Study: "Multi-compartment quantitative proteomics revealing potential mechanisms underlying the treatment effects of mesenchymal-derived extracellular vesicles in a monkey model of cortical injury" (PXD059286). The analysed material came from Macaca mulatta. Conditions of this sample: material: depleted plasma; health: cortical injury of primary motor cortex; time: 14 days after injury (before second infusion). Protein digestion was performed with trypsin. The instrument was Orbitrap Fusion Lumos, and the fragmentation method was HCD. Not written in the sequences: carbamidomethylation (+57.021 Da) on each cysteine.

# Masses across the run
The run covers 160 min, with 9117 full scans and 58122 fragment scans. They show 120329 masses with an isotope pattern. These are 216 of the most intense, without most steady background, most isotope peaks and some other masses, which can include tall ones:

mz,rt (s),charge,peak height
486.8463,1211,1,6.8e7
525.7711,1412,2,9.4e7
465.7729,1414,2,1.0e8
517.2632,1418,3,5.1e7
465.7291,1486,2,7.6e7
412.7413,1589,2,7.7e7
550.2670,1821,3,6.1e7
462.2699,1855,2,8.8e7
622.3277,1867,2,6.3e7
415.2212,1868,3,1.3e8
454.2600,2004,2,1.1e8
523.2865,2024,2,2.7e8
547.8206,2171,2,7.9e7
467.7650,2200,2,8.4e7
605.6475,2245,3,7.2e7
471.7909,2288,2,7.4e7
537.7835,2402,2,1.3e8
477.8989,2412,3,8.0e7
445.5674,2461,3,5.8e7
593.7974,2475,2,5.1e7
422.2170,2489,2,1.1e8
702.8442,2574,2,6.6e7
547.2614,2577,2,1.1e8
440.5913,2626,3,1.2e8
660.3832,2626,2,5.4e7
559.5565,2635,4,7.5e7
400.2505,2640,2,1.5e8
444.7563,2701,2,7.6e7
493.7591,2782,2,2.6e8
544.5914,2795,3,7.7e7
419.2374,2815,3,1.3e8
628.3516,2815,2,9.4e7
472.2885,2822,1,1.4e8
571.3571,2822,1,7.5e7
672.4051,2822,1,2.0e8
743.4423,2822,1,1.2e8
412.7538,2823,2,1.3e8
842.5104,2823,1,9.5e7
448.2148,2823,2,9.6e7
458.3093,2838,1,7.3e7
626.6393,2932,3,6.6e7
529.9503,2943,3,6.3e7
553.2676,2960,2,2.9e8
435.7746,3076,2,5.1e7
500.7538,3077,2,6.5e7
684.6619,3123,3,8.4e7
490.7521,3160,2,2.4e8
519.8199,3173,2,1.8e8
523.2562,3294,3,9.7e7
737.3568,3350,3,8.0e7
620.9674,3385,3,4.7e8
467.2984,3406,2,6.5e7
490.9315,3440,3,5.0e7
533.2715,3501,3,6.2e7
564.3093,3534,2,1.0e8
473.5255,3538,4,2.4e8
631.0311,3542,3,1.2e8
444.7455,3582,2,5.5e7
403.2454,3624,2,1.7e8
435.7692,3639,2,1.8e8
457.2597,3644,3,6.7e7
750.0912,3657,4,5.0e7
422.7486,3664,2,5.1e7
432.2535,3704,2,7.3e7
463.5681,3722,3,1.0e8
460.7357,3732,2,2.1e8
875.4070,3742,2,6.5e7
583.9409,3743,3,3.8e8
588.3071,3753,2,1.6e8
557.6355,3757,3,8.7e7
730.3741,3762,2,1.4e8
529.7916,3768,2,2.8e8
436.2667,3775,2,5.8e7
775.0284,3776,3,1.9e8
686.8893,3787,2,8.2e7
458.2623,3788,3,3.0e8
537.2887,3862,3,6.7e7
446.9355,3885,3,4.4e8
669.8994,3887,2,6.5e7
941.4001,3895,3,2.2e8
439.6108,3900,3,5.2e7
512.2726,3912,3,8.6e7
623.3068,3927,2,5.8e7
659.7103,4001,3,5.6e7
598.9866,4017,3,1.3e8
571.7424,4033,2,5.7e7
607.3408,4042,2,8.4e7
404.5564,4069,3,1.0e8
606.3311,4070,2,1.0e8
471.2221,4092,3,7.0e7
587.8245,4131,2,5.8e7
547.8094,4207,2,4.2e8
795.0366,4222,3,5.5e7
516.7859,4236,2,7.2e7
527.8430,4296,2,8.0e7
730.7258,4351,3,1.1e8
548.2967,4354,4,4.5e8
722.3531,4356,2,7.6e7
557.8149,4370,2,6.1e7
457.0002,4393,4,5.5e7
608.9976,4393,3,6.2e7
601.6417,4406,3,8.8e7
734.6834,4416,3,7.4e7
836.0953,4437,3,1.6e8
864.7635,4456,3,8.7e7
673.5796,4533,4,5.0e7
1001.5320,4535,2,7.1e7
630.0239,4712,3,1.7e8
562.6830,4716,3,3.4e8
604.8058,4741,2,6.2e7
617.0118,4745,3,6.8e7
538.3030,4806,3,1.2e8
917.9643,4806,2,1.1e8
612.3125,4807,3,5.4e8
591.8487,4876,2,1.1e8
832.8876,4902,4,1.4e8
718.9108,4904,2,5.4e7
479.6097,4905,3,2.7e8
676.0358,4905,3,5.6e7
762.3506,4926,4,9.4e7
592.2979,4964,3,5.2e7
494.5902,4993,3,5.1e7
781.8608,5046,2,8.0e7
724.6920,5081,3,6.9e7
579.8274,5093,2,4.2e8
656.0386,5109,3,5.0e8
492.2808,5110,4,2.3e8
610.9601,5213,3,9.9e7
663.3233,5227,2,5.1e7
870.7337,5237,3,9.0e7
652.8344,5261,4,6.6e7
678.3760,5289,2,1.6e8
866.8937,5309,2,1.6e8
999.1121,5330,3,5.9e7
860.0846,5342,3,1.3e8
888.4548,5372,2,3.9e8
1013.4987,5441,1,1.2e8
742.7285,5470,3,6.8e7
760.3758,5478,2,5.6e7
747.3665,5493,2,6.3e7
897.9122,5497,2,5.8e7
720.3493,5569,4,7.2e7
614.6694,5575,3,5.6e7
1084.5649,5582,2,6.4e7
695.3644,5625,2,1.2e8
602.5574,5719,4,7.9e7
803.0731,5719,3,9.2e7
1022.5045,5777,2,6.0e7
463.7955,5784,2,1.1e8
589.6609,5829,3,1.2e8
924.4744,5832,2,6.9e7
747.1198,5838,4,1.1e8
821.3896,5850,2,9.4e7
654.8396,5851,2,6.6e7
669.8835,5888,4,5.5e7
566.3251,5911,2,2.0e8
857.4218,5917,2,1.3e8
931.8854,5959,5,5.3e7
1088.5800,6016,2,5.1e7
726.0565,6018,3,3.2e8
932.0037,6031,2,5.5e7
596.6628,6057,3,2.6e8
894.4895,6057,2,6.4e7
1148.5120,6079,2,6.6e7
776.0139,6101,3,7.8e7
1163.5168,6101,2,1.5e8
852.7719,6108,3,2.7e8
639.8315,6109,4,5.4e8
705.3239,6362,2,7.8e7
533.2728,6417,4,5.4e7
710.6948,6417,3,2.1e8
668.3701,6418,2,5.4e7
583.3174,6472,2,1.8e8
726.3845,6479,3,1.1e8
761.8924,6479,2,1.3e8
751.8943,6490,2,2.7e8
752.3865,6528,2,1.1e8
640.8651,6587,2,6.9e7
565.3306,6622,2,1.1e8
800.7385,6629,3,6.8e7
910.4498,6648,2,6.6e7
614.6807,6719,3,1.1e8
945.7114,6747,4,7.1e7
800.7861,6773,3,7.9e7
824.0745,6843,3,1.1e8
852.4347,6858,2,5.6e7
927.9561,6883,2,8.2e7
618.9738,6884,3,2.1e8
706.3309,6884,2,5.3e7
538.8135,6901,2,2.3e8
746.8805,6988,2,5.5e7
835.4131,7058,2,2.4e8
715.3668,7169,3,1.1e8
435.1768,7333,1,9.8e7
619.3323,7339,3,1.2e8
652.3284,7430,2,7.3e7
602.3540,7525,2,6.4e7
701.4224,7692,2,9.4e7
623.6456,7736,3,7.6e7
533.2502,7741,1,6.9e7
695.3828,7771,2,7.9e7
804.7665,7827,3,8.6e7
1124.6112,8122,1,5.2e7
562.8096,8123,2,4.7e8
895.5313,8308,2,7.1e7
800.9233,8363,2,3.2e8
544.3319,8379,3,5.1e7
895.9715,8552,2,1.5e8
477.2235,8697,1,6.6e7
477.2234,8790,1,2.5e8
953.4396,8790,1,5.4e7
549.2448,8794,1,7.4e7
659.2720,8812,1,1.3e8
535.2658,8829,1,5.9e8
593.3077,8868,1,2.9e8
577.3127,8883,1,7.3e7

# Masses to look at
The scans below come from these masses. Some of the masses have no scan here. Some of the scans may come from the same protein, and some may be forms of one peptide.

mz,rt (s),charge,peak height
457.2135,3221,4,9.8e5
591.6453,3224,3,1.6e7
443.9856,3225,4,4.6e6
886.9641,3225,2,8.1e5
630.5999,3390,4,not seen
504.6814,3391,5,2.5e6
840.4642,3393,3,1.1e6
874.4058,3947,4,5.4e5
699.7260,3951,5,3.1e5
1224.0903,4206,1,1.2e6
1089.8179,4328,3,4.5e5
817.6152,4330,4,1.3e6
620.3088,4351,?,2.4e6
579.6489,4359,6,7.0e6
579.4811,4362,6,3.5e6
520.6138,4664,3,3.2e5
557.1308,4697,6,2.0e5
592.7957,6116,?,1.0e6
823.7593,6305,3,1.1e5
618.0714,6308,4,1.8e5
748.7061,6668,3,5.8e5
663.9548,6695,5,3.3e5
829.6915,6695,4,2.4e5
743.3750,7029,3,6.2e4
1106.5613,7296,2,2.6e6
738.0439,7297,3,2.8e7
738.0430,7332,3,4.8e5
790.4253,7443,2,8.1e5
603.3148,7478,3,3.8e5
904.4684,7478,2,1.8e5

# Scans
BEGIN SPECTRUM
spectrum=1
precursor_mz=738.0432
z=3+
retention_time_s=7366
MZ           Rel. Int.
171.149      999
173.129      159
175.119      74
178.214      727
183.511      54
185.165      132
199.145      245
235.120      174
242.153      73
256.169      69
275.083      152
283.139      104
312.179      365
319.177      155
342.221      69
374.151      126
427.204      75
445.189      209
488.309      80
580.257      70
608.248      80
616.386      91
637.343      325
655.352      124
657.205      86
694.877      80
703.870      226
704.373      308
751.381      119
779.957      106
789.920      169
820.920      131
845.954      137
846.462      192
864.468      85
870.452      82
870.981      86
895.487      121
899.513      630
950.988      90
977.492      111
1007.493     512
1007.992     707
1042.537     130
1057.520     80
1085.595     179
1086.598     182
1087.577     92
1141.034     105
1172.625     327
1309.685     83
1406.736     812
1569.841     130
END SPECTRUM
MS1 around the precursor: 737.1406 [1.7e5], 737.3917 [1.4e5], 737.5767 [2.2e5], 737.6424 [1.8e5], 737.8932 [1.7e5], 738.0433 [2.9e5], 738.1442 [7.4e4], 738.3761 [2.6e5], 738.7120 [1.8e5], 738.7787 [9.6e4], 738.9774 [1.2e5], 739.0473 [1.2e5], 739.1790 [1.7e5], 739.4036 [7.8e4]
What each peak is:
175.119	y1 +R
616.386	y5
899.513	y7 +PW
1085.595	y8 +W
1172.625	y9 +S
1309.685	y10 +H
655.352	y10(2+)
1406.736	y11 +P
703.870	y11(2+)
820.920	y13(2+) +AY
870.452	y14(2+) +V
1007.493	y17(2+) +GGC
199.145	b2 +VV
256.169	b3 +G
694.877	y11-H2O(2+)
171.149	a2
235.120	int. PH
242.153	int. QI
275.083	int. GGC
374.151	int. VGGC
704.373	y11(2+) isotope
1007.992	y17(2+) isotope
1086.598	y8 isotope
Rank 1: VVGGCVAYPHSWPWQISLR, very high, 99%
Protein: Plasminogen (PLG, P12545)

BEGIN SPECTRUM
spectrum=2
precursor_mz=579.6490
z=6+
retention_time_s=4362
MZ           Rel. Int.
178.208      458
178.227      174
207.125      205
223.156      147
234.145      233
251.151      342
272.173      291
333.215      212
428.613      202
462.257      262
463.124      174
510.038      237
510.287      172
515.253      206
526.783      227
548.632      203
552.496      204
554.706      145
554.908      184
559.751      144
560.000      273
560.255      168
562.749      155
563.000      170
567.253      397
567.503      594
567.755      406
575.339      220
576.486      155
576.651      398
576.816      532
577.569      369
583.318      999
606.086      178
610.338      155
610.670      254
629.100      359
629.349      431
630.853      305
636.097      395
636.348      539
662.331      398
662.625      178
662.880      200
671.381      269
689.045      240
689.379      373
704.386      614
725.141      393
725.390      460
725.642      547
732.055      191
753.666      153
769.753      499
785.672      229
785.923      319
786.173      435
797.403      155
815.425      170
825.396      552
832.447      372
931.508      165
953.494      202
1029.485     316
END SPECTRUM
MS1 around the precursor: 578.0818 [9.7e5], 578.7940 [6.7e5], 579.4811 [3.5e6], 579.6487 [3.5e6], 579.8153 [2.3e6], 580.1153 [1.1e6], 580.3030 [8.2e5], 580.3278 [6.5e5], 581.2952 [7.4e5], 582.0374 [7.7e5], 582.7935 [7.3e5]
What each peak is:
234.145	y2 +SK
333.215	y3 +V
462.257	y4 +E
575.339	y5 +I
704.386	y6 +E
832.447	y7 +Q
931.508	y8 +V
548.632	y14(3+)
689.379	y17(3+) +HRE
732.055	y19(3+) +GA
515.253	b5
662.331	b6 +F
825.396	b7 +Y
953.494	b8 +K
526.783	b9(2+) +V
583.318	b10(2+) +I
610.338	b16(3+)
689.045	b18(3+) +VH
769.753	b20(3+) +LE
815.425	y7-NH3
630.853	b11-H2O(2+)
797.403	a7
576.486	parent-H2O(6+)
576.651	parent-NH3(6+)
576.816	parent-NH3(6+) isotope
610.670	b16(3+) isotope
Rank 1: SSRPSFYKVILGAHREVHLEPHVQEIEVSK via the M+1 peak, very high, 99%
Protein: Plasminogen (PLG, P12545)

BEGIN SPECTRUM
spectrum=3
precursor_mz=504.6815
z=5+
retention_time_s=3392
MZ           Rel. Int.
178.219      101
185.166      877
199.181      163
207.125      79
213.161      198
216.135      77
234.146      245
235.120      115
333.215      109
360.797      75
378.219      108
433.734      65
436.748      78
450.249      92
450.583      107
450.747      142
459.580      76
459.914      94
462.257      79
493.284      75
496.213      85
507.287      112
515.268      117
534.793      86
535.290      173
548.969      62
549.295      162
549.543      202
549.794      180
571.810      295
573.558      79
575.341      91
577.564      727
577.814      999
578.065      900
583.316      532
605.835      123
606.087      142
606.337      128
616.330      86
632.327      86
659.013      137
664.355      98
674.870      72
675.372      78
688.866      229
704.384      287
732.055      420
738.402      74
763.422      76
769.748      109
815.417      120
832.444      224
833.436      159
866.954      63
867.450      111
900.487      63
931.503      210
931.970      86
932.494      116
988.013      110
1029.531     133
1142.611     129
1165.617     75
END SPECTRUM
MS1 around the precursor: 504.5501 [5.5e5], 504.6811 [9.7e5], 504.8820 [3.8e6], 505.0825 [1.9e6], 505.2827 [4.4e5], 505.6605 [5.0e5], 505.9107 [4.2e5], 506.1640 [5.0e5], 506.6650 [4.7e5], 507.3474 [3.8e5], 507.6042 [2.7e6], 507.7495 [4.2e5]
What each peak is:
234.146	y2 +SK
333.215	y3 +V
462.257	y4 +E
575.341	y5 +I
704.384	y6 +E
832.444	y7 +Q
534.793	y9(2+) +HV
1165.617	y10 +P
583.316	y10(2+)
732.055	y19(3+)
769.748	y20(3+) +L
213.161	b2 +VI
216.135	y2-H2O
815.417	y7-NH3
185.166	a2
Rank 1: VILGAHREVHLEPHVQEIEVSK, very high, 99%
Protein: Plasminogen (PLG, P12545)

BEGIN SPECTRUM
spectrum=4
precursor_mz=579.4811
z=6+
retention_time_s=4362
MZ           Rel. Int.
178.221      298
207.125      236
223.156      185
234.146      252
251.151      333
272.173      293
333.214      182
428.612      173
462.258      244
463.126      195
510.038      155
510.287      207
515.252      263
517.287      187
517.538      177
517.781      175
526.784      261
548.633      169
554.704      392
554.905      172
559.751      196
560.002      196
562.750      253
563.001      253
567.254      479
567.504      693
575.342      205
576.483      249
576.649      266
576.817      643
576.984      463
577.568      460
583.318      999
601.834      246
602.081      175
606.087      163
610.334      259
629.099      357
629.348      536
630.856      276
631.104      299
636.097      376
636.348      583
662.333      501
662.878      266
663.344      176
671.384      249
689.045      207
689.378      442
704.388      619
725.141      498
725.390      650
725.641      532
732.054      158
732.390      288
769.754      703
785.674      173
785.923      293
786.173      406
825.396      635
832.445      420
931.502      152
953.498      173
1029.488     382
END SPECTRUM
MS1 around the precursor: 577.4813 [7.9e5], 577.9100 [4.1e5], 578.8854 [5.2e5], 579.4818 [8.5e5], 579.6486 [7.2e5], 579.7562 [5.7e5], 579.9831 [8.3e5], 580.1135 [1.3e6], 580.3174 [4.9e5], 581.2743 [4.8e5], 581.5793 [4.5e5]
Compared with scan 3, the neutral mass is about 952.47 Da heavier. Shared peaks include scan 3's y2, y3, y4, y5, y6, y7 and y19(3+).
What each peak is:
234.146	y2 +SK
333.214	y3 +V
462.258	y4 +E
575.342	y5 +I
704.388	y6 +E
832.445	y7 +Q
548.633	y14(3+)
732.054	y19(3+)
662.333	b6
825.396	b7 +Y
953.498	b8 +K
526.784	b9(2+) +V
583.318	b10(2+) +I
610.334	b16(3+)
689.045	b18(3+) +VH
769.754	b20(3+) +LE
517.781	b9-H2O(2+)
630.856	b11-H2O(2+)
576.483	parent-H2O(6+)
576.649	parent-NH3(6+)
576.817	parent-NH3(6+) isotope
576.984	parent-NH3(6+) 2nd isotope
689.378	b18(3+) isotope
732.390	y19(3+) isotope
Rank 1: SSRPSFYKVILGAHREVHLEPHVQEIEVSK, very high, 99%
Protein: Plasminogen (PLG, P12545)

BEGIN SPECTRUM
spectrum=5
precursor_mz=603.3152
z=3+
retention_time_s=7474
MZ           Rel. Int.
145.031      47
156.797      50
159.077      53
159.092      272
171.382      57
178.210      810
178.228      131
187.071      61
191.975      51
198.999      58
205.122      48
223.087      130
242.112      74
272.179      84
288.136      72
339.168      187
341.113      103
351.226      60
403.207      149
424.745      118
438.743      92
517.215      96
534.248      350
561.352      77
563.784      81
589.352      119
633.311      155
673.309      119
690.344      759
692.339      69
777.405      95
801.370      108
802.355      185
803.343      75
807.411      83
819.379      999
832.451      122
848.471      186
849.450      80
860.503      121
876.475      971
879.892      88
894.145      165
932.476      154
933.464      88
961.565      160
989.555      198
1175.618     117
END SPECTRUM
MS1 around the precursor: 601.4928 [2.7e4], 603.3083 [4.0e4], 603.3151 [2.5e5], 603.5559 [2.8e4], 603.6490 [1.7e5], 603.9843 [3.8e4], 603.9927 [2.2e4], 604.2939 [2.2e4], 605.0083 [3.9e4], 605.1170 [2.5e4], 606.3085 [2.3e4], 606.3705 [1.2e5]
What each peak is:
403.207	y3 +RNN
534.248	y4 +M
633.311	y5 +V
690.344	y6 +G
819.379	y7 +E
932.476	y8 +I
589.352	b5
876.475	b7 +TW
438.743	b7(2+)
989.555	b8 +I
1175.618	b10 +EG
517.215	y4-NH3
673.309	y6-NH3
801.370	y7-H2O
802.355	y7-NH3
561.352	a5
961.565	a8
159.077	int. EG-CO
187.071	int. EG
288.136	int. TW
159.092	immonium W
Rank 1: VSRFVTWIEGVMRNN, very high, 99%
Protein: Plasminogen (PLG, P12545)

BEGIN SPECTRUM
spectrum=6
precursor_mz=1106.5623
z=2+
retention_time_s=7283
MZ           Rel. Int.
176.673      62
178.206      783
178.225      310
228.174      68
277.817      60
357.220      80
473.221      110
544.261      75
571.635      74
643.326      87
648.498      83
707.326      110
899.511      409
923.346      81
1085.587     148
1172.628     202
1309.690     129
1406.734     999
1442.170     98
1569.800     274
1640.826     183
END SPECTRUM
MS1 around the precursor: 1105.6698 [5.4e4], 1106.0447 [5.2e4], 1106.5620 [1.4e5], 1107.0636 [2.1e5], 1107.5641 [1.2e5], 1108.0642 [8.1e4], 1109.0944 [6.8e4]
Same neutral mass as scan 1, in a different charge state. Recurring here: that scan's y7, y8, y9, y10 and y11.
What each peak is:
899.511	y7
1085.587	y8 +W
1172.628	y9 +S
1309.690	y10 +H
1406.734	y11 +P
1569.800	y12 +Y
1640.826	y13 +A
473.221	b5
643.326	b7 +VA
357.220	y3-H2O
228.174	a3
Rank 1: VVGGCVAYPHSWPWQISLR, high, 90%
Protein: Plasminogen (PLG, P12545)

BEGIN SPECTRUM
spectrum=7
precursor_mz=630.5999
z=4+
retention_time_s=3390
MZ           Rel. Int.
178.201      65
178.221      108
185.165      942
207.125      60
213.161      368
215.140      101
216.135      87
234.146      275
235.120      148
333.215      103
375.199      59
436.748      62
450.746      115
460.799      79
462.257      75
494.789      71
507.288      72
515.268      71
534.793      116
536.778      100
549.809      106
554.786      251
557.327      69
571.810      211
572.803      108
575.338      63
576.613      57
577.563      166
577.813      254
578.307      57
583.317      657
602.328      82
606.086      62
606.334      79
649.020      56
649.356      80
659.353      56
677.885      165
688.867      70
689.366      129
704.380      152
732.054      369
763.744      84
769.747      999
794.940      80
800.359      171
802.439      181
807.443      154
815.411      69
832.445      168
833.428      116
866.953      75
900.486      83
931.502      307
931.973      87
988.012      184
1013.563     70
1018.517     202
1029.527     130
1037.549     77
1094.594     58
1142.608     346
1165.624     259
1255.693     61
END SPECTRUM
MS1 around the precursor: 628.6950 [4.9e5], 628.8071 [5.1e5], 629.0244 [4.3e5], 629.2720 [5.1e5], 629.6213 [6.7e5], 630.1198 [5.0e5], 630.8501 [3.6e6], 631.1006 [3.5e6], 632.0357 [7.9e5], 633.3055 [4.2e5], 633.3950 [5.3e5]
The same neutral mass as scan 3, at another charge and at about the same time. The peaks in common include scan 3's y5, y6, y7, y9(2+), y10, y10(2+), y19(3+) and y20(3+).
What each peak is:
234.146	y2 +SK
333.215	y3 +V
462.257	y4 +E
575.338	y5 +I
704.380	y6 +E
832.445	y7 +Q
534.793	y9(2+) +HV
1165.624	y10 +P
583.317	y10(2+)
689.366	y17(3+)
732.054	y19(3+) +GA
769.747	y20(3+) +L
577.563	y20(4+)
807.443	y21(3+) +I
213.161	b2 +VI
677.885	b12(2+)
794.940	b14(2+) +PH
649.020	b17(3+) +VQE
216.135	y2-H2O
557.327	y5-H2O
815.411	y7-NH3
185.165	a2
207.125	int. PH-CO
235.120	int. PH
577.813	y20(4+) isotope
649.356	b17(3+) isotope
Rank 1: VILGAHREVHLEPHVQEIEVSK, very high, 98%
Protein: Plasminogen (PLG, P12545)

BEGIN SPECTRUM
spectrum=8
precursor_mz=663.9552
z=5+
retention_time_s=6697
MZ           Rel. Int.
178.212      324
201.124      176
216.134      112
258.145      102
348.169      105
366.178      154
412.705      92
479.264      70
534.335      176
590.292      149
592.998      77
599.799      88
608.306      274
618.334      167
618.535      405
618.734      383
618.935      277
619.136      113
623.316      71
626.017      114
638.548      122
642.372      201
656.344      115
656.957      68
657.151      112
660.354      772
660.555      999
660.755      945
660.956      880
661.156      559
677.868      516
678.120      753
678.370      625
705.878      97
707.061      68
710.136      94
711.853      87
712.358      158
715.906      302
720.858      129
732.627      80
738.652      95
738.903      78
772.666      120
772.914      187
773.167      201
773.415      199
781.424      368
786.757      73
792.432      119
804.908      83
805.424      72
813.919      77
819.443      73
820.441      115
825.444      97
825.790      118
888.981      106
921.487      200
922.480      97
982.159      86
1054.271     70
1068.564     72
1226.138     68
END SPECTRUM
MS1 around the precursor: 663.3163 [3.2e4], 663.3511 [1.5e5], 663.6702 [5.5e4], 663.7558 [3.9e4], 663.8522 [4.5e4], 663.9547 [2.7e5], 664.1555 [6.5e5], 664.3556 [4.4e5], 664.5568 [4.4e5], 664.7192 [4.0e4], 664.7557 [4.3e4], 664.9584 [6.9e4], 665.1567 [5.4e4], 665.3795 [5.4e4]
What each peak is:
534.335	y10(2+)
642.372	y12(2+) +SE
715.906	y13(2+) +F
781.424	y14(2+) +M
888.981	y16(2+) +SK
592.998	y16(3+)
626.017	y17(3+) +V
792.432	y21(3+)
825.444	y22(3+) +V
618.334	y27(5+)
366.178	b3 +EVH
479.264	b4 +L
608.306	b5 +E
599.799	b10(2+)
656.344	b11(2+) +I
720.858	b12(2+) +E
813.919	b14(2+) +VS
772.914	y14-NH3(2+)
348.169	b3-H2O
590.292	b5-H2O
412.705	b7-H2O(2+)
711.853	b12-H2O(2+)
712.358	b12-NH3(2+)
804.908	b14-H2O(2+)
201.124	a2
660.354	parent-H2O(5+)
660.555	parent-NH3(5+)
618.535	y27(5+) isotope
618.734	y27(5+) 2nd isotope
618.935	y27(5+) 3rd isotope
660.755	parent-NH3(5+) isotope
660.956	parent-NH3(5+) 2nd isotope
661.156	parent-NH3(5+) 3rd isotope
773.415	y14-NH3(2+) isotope
Rank 1: EVHLEPHVQEIEVSKMFSEPARADIALLK, very high, 99%
Protein: Plasminogen (PLG, P12545)

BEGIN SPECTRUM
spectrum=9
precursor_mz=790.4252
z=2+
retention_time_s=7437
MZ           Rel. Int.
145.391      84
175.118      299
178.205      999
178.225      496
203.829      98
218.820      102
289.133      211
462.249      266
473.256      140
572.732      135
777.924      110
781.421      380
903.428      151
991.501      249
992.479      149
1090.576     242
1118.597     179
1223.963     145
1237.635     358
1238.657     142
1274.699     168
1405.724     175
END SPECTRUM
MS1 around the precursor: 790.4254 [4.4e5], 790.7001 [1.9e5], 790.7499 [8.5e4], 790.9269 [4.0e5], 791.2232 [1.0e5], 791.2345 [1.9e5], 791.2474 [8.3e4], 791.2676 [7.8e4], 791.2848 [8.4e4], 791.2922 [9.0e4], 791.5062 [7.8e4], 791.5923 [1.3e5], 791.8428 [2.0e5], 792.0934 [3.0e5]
What each peak is:
175.118	y1 +R
462.249	y4 +GVM
991.501	y8
1090.576	y9 +V
1237.635	y10 +F
1118.597	b9
1405.724	b12 +GVM
289.133	y2-NH3
781.421	parent-H2O(2+)
Rank 1: VSRFVTWIEGVMR, very high, 99%
Protein: Plasminogen (PLG, P12545)

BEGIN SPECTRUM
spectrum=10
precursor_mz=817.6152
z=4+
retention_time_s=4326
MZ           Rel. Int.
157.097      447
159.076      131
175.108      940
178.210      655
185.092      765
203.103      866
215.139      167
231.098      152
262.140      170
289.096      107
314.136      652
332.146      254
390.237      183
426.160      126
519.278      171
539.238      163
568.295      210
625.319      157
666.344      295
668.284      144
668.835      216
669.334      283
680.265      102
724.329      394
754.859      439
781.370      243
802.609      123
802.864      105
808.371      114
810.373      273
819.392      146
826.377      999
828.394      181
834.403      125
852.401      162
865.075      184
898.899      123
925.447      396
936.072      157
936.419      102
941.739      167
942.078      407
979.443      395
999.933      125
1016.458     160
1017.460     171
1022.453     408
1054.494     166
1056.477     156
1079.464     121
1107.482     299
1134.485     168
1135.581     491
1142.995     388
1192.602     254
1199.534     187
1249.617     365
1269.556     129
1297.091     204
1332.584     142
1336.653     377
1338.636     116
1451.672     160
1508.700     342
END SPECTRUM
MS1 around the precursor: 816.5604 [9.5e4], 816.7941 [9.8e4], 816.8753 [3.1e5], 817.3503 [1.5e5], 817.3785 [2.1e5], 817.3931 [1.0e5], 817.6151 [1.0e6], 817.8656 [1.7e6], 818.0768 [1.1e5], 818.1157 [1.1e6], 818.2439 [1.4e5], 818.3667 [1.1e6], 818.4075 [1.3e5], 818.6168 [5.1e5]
What each peak is:
262.140	y2 +DK
390.237	y3 +K
519.278	y4 +E
666.344	y5 +F
826.377	y6 +C
925.447	y7 +V
1135.581	y9 +PL
568.295	y9(2+)
1192.602	y10 +G
1249.617	y11 +G
625.319	y11(2+)
1336.653	y12 +S
668.835	y12(2+)
1451.672	y13 +D
1508.700	y14 +G
754.859	y14(2+)
898.899	y16(2+) +CQ
999.933	y18(2+) +DS
1107.482	y21(2+) +GGT
1142.995	y22(2+) +A
1199.534	y23(2+) +L
941.739	y27(3+)
979.443	y28(3+) +L
1022.453	y29(3+) +E
203.103	b2 +TT
332.146	b3 +E
1054.494	b10
808.371	y6-H2O
810.373	y15-NH3(2+)
1134.485	y22-NH3(2+)
185.092	b2-H2O
314.136	b3-H2O
175.108	a2
159.076	int. GT
231.098	int. TE
289.096	int. CQ
669.334	y12(2+) isotope
942.078	y27(3+) isotope
Rank 1: TTELCAGHLAGGTDSCQGDSGGPLVCFEKDK, very high, 99%
Protein: Plasminogen (PLG, P12545)

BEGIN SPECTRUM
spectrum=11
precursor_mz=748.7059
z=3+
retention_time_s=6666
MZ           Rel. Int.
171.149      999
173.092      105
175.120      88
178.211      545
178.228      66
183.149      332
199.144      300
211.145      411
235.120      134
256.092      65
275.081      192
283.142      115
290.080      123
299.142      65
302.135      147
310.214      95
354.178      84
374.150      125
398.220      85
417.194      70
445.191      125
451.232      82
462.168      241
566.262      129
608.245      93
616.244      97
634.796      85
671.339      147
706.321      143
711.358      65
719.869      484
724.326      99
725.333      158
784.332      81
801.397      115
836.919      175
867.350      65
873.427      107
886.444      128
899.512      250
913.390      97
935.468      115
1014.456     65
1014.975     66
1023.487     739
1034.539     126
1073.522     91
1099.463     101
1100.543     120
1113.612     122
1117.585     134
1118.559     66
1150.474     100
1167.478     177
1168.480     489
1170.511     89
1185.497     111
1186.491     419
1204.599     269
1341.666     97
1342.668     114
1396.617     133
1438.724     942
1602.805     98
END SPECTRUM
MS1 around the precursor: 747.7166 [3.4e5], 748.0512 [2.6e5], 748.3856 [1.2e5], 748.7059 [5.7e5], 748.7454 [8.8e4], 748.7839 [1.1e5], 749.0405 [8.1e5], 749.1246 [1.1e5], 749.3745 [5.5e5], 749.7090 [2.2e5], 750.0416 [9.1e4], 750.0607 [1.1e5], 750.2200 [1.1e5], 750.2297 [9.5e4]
Against scan 6, this peptide measures about 31.99 Da heavier. Recurring here: scan 6's y7. Moved by the same mass: scan 6's y8 to 1117.585, y9 to 1204.599, y10 to 1341.666, y11 to 1438.724.
What each peak is:
175.120	y1 +R
899.512	y7
1117.585	y8 +W(diox)
1204.599	y9 +S
1341.666	y10 +H
671.339	y10(2+)
1438.724	y11 +P
719.869	y11(2+)
801.397	y12(2+) +Y
836.919	y13(2+) +A
886.444	y14(2+) +V
1023.487	y17(2+) +GGC
199.144	b2 +VV
1100.543	y8-NH3
711.358	y11-NH3(2+)
1014.975	y17-NH3(2+)
171.149	a2
235.120	int. PH
275.081	int. GGC
374.150	int. VGGC
1342.668	y10 isotope
Rank 1: VVGGCVAYPHSW(diox)PWQISLR, high, 90%
Protein: Plasminogen (PLG, P12545)

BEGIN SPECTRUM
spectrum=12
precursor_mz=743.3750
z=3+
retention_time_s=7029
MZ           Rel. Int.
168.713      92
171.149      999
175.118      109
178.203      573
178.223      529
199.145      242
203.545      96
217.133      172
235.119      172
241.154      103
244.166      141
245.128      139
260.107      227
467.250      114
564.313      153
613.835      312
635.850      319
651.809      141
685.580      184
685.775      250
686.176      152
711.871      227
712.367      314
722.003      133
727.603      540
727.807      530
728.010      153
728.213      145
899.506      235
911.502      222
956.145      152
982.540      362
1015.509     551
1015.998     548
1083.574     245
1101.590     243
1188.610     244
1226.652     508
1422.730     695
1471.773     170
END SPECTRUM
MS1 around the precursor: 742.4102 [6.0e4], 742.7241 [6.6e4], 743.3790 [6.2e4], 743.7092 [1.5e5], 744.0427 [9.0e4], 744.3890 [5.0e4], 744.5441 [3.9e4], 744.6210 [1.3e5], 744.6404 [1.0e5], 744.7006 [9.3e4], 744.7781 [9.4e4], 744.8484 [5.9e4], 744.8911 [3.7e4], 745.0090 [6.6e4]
What each peak is:
175.118	y1 +R
899.506	y7
1101.590	y8 +W(ox)
1188.610	y9 +S
1422.730	y11 +PH
711.871	y11(2+)
1015.509	y17(2+)
199.145	b2 +VV
1083.574	y8-H2O
171.149	a2
712.367	y11(2+) isotope
Rank 1: VVGGCVAYPHSW(ox)PWQISLR, low, 40%
Protein: Plasminogen (PLG, P12545), if the peptide is right

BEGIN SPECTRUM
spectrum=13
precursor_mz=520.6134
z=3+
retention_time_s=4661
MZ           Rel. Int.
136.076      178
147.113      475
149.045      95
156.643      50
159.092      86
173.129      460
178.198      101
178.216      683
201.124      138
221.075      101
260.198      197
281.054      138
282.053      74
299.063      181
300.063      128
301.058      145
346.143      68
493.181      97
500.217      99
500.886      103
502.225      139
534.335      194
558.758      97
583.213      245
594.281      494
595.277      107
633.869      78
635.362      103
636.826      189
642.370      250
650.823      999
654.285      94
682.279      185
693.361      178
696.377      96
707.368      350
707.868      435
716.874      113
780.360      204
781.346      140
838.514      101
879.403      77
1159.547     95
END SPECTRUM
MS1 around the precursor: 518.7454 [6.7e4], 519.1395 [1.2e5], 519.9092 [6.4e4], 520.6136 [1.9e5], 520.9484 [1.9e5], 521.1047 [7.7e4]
What each peak is: -
Rank 1: no peptide assigned

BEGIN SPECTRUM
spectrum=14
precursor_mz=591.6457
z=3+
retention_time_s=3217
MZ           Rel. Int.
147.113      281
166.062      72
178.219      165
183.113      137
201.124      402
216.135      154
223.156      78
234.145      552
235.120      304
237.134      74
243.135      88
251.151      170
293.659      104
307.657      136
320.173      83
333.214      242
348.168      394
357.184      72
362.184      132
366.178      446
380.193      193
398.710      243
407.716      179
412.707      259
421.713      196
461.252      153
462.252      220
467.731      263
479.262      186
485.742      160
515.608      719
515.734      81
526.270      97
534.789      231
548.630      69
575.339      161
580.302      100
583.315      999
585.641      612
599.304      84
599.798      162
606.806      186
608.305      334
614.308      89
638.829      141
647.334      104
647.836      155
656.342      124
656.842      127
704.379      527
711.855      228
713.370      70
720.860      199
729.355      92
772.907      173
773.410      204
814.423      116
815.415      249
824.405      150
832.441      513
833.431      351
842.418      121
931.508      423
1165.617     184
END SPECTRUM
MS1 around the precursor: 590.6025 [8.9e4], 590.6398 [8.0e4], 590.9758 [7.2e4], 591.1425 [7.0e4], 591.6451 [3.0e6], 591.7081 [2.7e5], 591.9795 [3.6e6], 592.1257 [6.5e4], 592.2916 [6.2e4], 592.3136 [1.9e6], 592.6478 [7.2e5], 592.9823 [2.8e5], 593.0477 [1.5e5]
Compared with scan 7, this peptide measures about 746.46 Da lighter. Shared peaks include scan 7's y3, y4, y5, y6, y7, y9(2+), y10 and y10(2+). Moved by the same mass, divided by the ion's charge: scan 7's b14(2+) to 421.713 (b7(2+) here).
What each peak is:
147.113	y1 +K
234.145	y2 +S
333.214	y3 +V
462.252	y4 +E
575.339	y5 +I
704.379	y6 +E
832.441	y7 +Q
931.508	y8 +V
534.789	y9(2+) +H
1165.617	y10 +P
583.315	y10(2+)
647.836	y11(2+) +E
772.907	y13(2+) +HL
515.608	y13(3+)
548.630	y14(3+) +V
366.178	b3 +EVH
479.262	b4 +L
608.305	b5 +E
842.418	b7 +PH
421.713	b7(2+)
599.798	b10(2+) +VQE
656.342	b11(2+) +I
720.860	b12(2+) +E
216.135	y2-H2O
815.415	y7-NH3
407.716	y7-H2O(2+)
638.829	y11-H2O(2+)
348.168	b3-H2O
461.252	b4-H2O
824.405	b7-H2O
412.707	b7-H2O(2+)
526.270	b9-H2O(2+)
647.334	b11-H2O(2+)
711.855	b12-H2O(2+)
201.124	a2
814.423	a7
585.641	parent-H2O(3+)
223.156	int. HL-CO
235.120	int. PH
237.134	int. VH
243.135	int. LE
251.151	int. HL
362.184	int. HLE-H2O
380.193	int. HLE
656.842	b11(2+) isotope
773.410	y13(2+) isotope
Rank 1: EVHLEPHVQEIEVSK, very high, 99%
Protein: Plasminogen (PLG, P12545)

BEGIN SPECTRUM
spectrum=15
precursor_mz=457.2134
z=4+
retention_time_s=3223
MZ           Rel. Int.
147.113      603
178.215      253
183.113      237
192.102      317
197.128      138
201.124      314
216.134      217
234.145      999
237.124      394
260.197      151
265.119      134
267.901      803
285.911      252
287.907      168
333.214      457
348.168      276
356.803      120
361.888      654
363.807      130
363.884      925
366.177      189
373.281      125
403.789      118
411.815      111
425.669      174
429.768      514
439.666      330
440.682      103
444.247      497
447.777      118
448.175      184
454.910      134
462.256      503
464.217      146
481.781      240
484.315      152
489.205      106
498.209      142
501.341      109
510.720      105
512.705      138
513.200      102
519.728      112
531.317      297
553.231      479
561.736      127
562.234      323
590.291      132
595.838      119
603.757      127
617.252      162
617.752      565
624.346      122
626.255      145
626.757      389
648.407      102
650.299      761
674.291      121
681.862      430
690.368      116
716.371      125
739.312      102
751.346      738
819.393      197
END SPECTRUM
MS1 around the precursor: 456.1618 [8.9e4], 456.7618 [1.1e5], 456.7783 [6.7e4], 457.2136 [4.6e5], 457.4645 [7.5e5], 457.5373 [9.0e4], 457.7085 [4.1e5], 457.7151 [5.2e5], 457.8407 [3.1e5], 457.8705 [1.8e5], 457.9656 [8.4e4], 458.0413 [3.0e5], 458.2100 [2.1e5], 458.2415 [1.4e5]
Compared with scan 14, the neutral mass is about 52.91 Da heavier. The peaks in common include that scan's b3, y1, y2, y3 and y4. Shifted by that mass, divided by the ion's charge: scan 14's b10(2+) to 626.255, y11(2+) to 674.291.
What each peak is:
147.113	y1 +K
234.145	y2 +S
333.214	y3 +V
462.256	y4 +E
674.291	y11(2+)
366.177	b3 +EVH
561.736	b9(2+)
626.255	b10(2+) +E
216.134	y2-H2O
444.247	y4-H2O
348.168	b3-H2O
617.252	b10-H2O(2+)
201.124	a2
Rank 1: EVHLEPHVQEIEVSK with an iron(III) ion in place of three protons (+52.911 Da); the site is not settled, high, 90%
Protein: Plasminogen (PLG, P12545)

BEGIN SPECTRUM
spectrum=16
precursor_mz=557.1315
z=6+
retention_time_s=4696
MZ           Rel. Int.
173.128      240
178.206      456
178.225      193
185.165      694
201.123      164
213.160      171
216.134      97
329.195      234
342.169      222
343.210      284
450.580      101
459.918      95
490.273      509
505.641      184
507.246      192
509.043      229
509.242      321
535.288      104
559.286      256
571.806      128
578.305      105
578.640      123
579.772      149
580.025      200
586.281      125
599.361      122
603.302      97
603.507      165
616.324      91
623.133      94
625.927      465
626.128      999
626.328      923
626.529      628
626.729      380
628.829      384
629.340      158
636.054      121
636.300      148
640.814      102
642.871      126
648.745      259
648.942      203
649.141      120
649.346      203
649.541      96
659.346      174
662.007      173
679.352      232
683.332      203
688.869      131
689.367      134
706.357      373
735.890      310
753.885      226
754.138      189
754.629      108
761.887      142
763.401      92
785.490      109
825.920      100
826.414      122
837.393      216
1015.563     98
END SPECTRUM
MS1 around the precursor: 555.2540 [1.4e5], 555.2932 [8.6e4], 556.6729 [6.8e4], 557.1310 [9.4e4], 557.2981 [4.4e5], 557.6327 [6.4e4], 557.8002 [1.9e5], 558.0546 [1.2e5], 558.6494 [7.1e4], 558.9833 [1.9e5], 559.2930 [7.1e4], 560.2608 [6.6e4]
What each peak is:
343.210	y3 +PAR
559.286	y5 +SE
706.357	y6 +F
837.393	y7 +M
640.814	y11(2+)
761.887	y13(2+) +EI
825.920	y14(2+) +Q
662.007	y17(3+) +PHV
213.160	b2 +VI
185.165	a2
826.414	y14(2+) isotope
Rank 1: VILGAHREVHLEPHVQEIEVSKMFSEPAR, high, 90%
Protein: Plasminogen (PLG, P12545)

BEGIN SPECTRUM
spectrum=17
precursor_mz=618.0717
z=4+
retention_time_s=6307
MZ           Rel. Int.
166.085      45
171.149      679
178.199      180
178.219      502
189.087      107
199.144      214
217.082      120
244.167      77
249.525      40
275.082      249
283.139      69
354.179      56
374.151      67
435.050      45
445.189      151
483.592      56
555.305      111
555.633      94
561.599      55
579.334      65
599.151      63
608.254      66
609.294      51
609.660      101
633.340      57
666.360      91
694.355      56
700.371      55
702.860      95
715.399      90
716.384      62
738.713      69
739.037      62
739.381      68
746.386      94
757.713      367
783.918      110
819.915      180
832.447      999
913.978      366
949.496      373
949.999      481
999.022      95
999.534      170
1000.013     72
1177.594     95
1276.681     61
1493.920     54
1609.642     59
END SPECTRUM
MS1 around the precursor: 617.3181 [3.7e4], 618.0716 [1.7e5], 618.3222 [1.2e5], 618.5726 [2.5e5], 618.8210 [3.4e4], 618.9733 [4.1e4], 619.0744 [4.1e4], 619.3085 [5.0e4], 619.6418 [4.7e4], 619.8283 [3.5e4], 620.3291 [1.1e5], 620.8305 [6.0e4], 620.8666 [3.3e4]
Against scan 1, this peptide measures about 257.15 Da heavier. Shared peaks include scan 1's b2. Shifted by that mass, divided by the ion's charge: scan 1's y10(2+) to 783.918 (y12(2+) here), y11(2+) to 832.447 (y13(2+) here), y13(2+) to 949.496 (y15(2+) here), y14(2+) to 999.022 (y16(2+) here).
What each peak is:
715.399	y11(2+)
783.918	y12(2+) +H
832.447	y13(2+) +P
555.305	y13(3+)
913.978	y14(2+) +Y
609.660	y14(3+)
949.496	y15(2+) +A
633.340	y15(3+)
999.022	y16(2+) +V
666.360	y16(3+)
738.713	y18(3+) +GC
757.713	y19(3+) +G
199.144	b2 +VV
171.149	a2
275.082	int. GGC
374.151	int. VGGC
949.999	y15(2+) isotope
Rank 1: VVGGCVAYPHSWPWQISLRTR, high, 90%
Protein: Plasminogen (PLG, P12545)

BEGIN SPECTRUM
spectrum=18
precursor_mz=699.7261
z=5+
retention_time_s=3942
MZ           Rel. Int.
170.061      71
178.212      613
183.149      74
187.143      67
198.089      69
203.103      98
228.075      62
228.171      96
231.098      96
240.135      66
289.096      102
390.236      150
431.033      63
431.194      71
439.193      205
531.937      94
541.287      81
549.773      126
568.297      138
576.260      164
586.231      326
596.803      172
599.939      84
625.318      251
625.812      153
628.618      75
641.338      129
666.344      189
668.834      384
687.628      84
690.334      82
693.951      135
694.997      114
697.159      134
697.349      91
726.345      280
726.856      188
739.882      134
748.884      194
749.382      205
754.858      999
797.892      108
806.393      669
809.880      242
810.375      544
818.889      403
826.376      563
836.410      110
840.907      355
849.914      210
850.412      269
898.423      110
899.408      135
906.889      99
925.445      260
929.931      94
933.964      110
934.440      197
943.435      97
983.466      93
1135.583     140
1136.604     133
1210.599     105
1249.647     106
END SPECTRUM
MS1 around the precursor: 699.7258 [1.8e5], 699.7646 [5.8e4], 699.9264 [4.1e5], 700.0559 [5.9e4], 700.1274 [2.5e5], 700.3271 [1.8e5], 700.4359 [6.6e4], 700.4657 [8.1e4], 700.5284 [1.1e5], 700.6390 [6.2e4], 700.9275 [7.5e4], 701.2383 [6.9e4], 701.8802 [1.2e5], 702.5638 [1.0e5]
Relative to scan 10, this peptide measures about 227.16 Da heavier. The peaks in common include scan 10's y5, y6, y7, y9, y9(2+), y11(2+), y12(2+) and y14(2+).
What each peak is:
390.236	y3 +KDK
666.344	y5 +FE
826.376	y6 +C
925.445	y7 +V
1135.583	y9 +PL
568.297	y9(2+)
596.803	y10(2+) +G
1249.647	y11 +G
625.318	y11(2+)
668.834	y12(2+) +S
726.345	y13(2+) +D
754.858	y14(2+) +G
818.889	y15(2+) +Q
628.618	y17(3+) +SC
228.171	b2 +VK
641.338	b12(2+)
748.884	b15(2+) +GGT
806.393	b16(2+) +D
849.914	b17(2+) +S
929.931	b18(2+) +C
809.880	y15-H2O(2+)
810.375	y15-NH3(2+)
739.882	b15-H2O(2+)
797.892	b16-NH3(2+)
840.907	b17-H2O(2+)
203.103	int. TT
231.098	int. TE
289.096	int. CQ
749.382	b15(2+) isotope
850.412	b17(2+) isotope
Rank 1: VKTTELCAGHLAGGTDSCQGDSGGPLVCFEKDK, very high, 99%
Protein: Plasminogen (PLG, P12545)

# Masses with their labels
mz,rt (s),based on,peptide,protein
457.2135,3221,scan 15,"EVHLEPHVQEIEVSK, carrying an iron(III) ion in place of three protons (+52.911 Da) at an undetermined site",PLG
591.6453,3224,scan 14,EVHLEPHVQEIEVSK,PLG
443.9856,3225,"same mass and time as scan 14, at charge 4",EVHLEPHVQEIEVSK,PLG
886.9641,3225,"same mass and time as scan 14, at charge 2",EVHLEPHVQEIEVSK,PLG
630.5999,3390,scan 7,VILGAHREVHLEPHVQEIEVSK,PLG
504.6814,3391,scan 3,VILGAHREVHLEPHVQEIEVSK,PLG
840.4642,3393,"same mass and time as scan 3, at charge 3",VILGAHREVHLEPHVQEIEVSK,PLG
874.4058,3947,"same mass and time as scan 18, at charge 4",VKTTELCAGHLAGGTDSCQGDSGGPLVCFEKDK,PLG
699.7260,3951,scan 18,VKTTELCAGHLAGGTDSCQGDSGGPLVCFEKDK,PLG
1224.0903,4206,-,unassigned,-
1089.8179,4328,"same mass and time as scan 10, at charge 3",TTELCAGHLAGGTDSCQGDSGGPLVCFEKDK,PLG
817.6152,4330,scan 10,TTELCAGHLAGGTDSCQGDSGGPLVCFEKDK,PLG
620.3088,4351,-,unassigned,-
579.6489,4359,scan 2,SSRPSFYKVILGAHREVHLEPHVQEIEVSK via the M+1 peak,PLG
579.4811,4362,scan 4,SSRPSFYKVILGAHREVHLEPHVQEIEVSK,PLG
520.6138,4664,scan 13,unassigned,-
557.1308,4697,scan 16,VILGAHREVHLEPHVQEIEVSKMFSEPAR,PLG
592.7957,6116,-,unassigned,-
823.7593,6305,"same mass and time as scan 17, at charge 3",VVGGCVAYPHSWPWQISLRTR,PLG
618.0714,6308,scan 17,VVGGCVAYPHSWPWQISLRTR,PLG
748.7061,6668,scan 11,VVGGCVAYPHSW(diox)PWQISLR,PLG
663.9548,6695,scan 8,EVHLEPHVQEIEVSKMFSEPARADIALLK,PLG
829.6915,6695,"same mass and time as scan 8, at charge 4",EVHLEPHVQEIEVSKMFSEPARADIALLK,PLG
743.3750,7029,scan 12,VVGGCVAYPHSW(ox)PWQISLR (only a guess),"PLG, if the peptide is right"
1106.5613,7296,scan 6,VVGGCVAYPHSWPWQISLR,PLG
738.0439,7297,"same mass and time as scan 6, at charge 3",VVGGCVAYPHSWPWQISLR,PLG
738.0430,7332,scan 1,VVGGCVAYPHSWPWQISLR,PLG
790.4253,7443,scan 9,VSRFVTWIEGVMR,PLG
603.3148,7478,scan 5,VSRFVTWIEGVMRNN,PLG
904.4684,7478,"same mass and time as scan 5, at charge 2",VSRFVTWIEGVMRNN,PLG

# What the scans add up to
- Scans 1, 2, 3, 4, 5, 6, 7, 8, 9, 10, 11, 14, 15, 16, 17 and 18: 11 peptides of Plasminogen (PLG, P12545). These scans cover residues 581-601, 627-670, 739-771 and 796-810 of its 810 residues. Scan 12 may belong here too.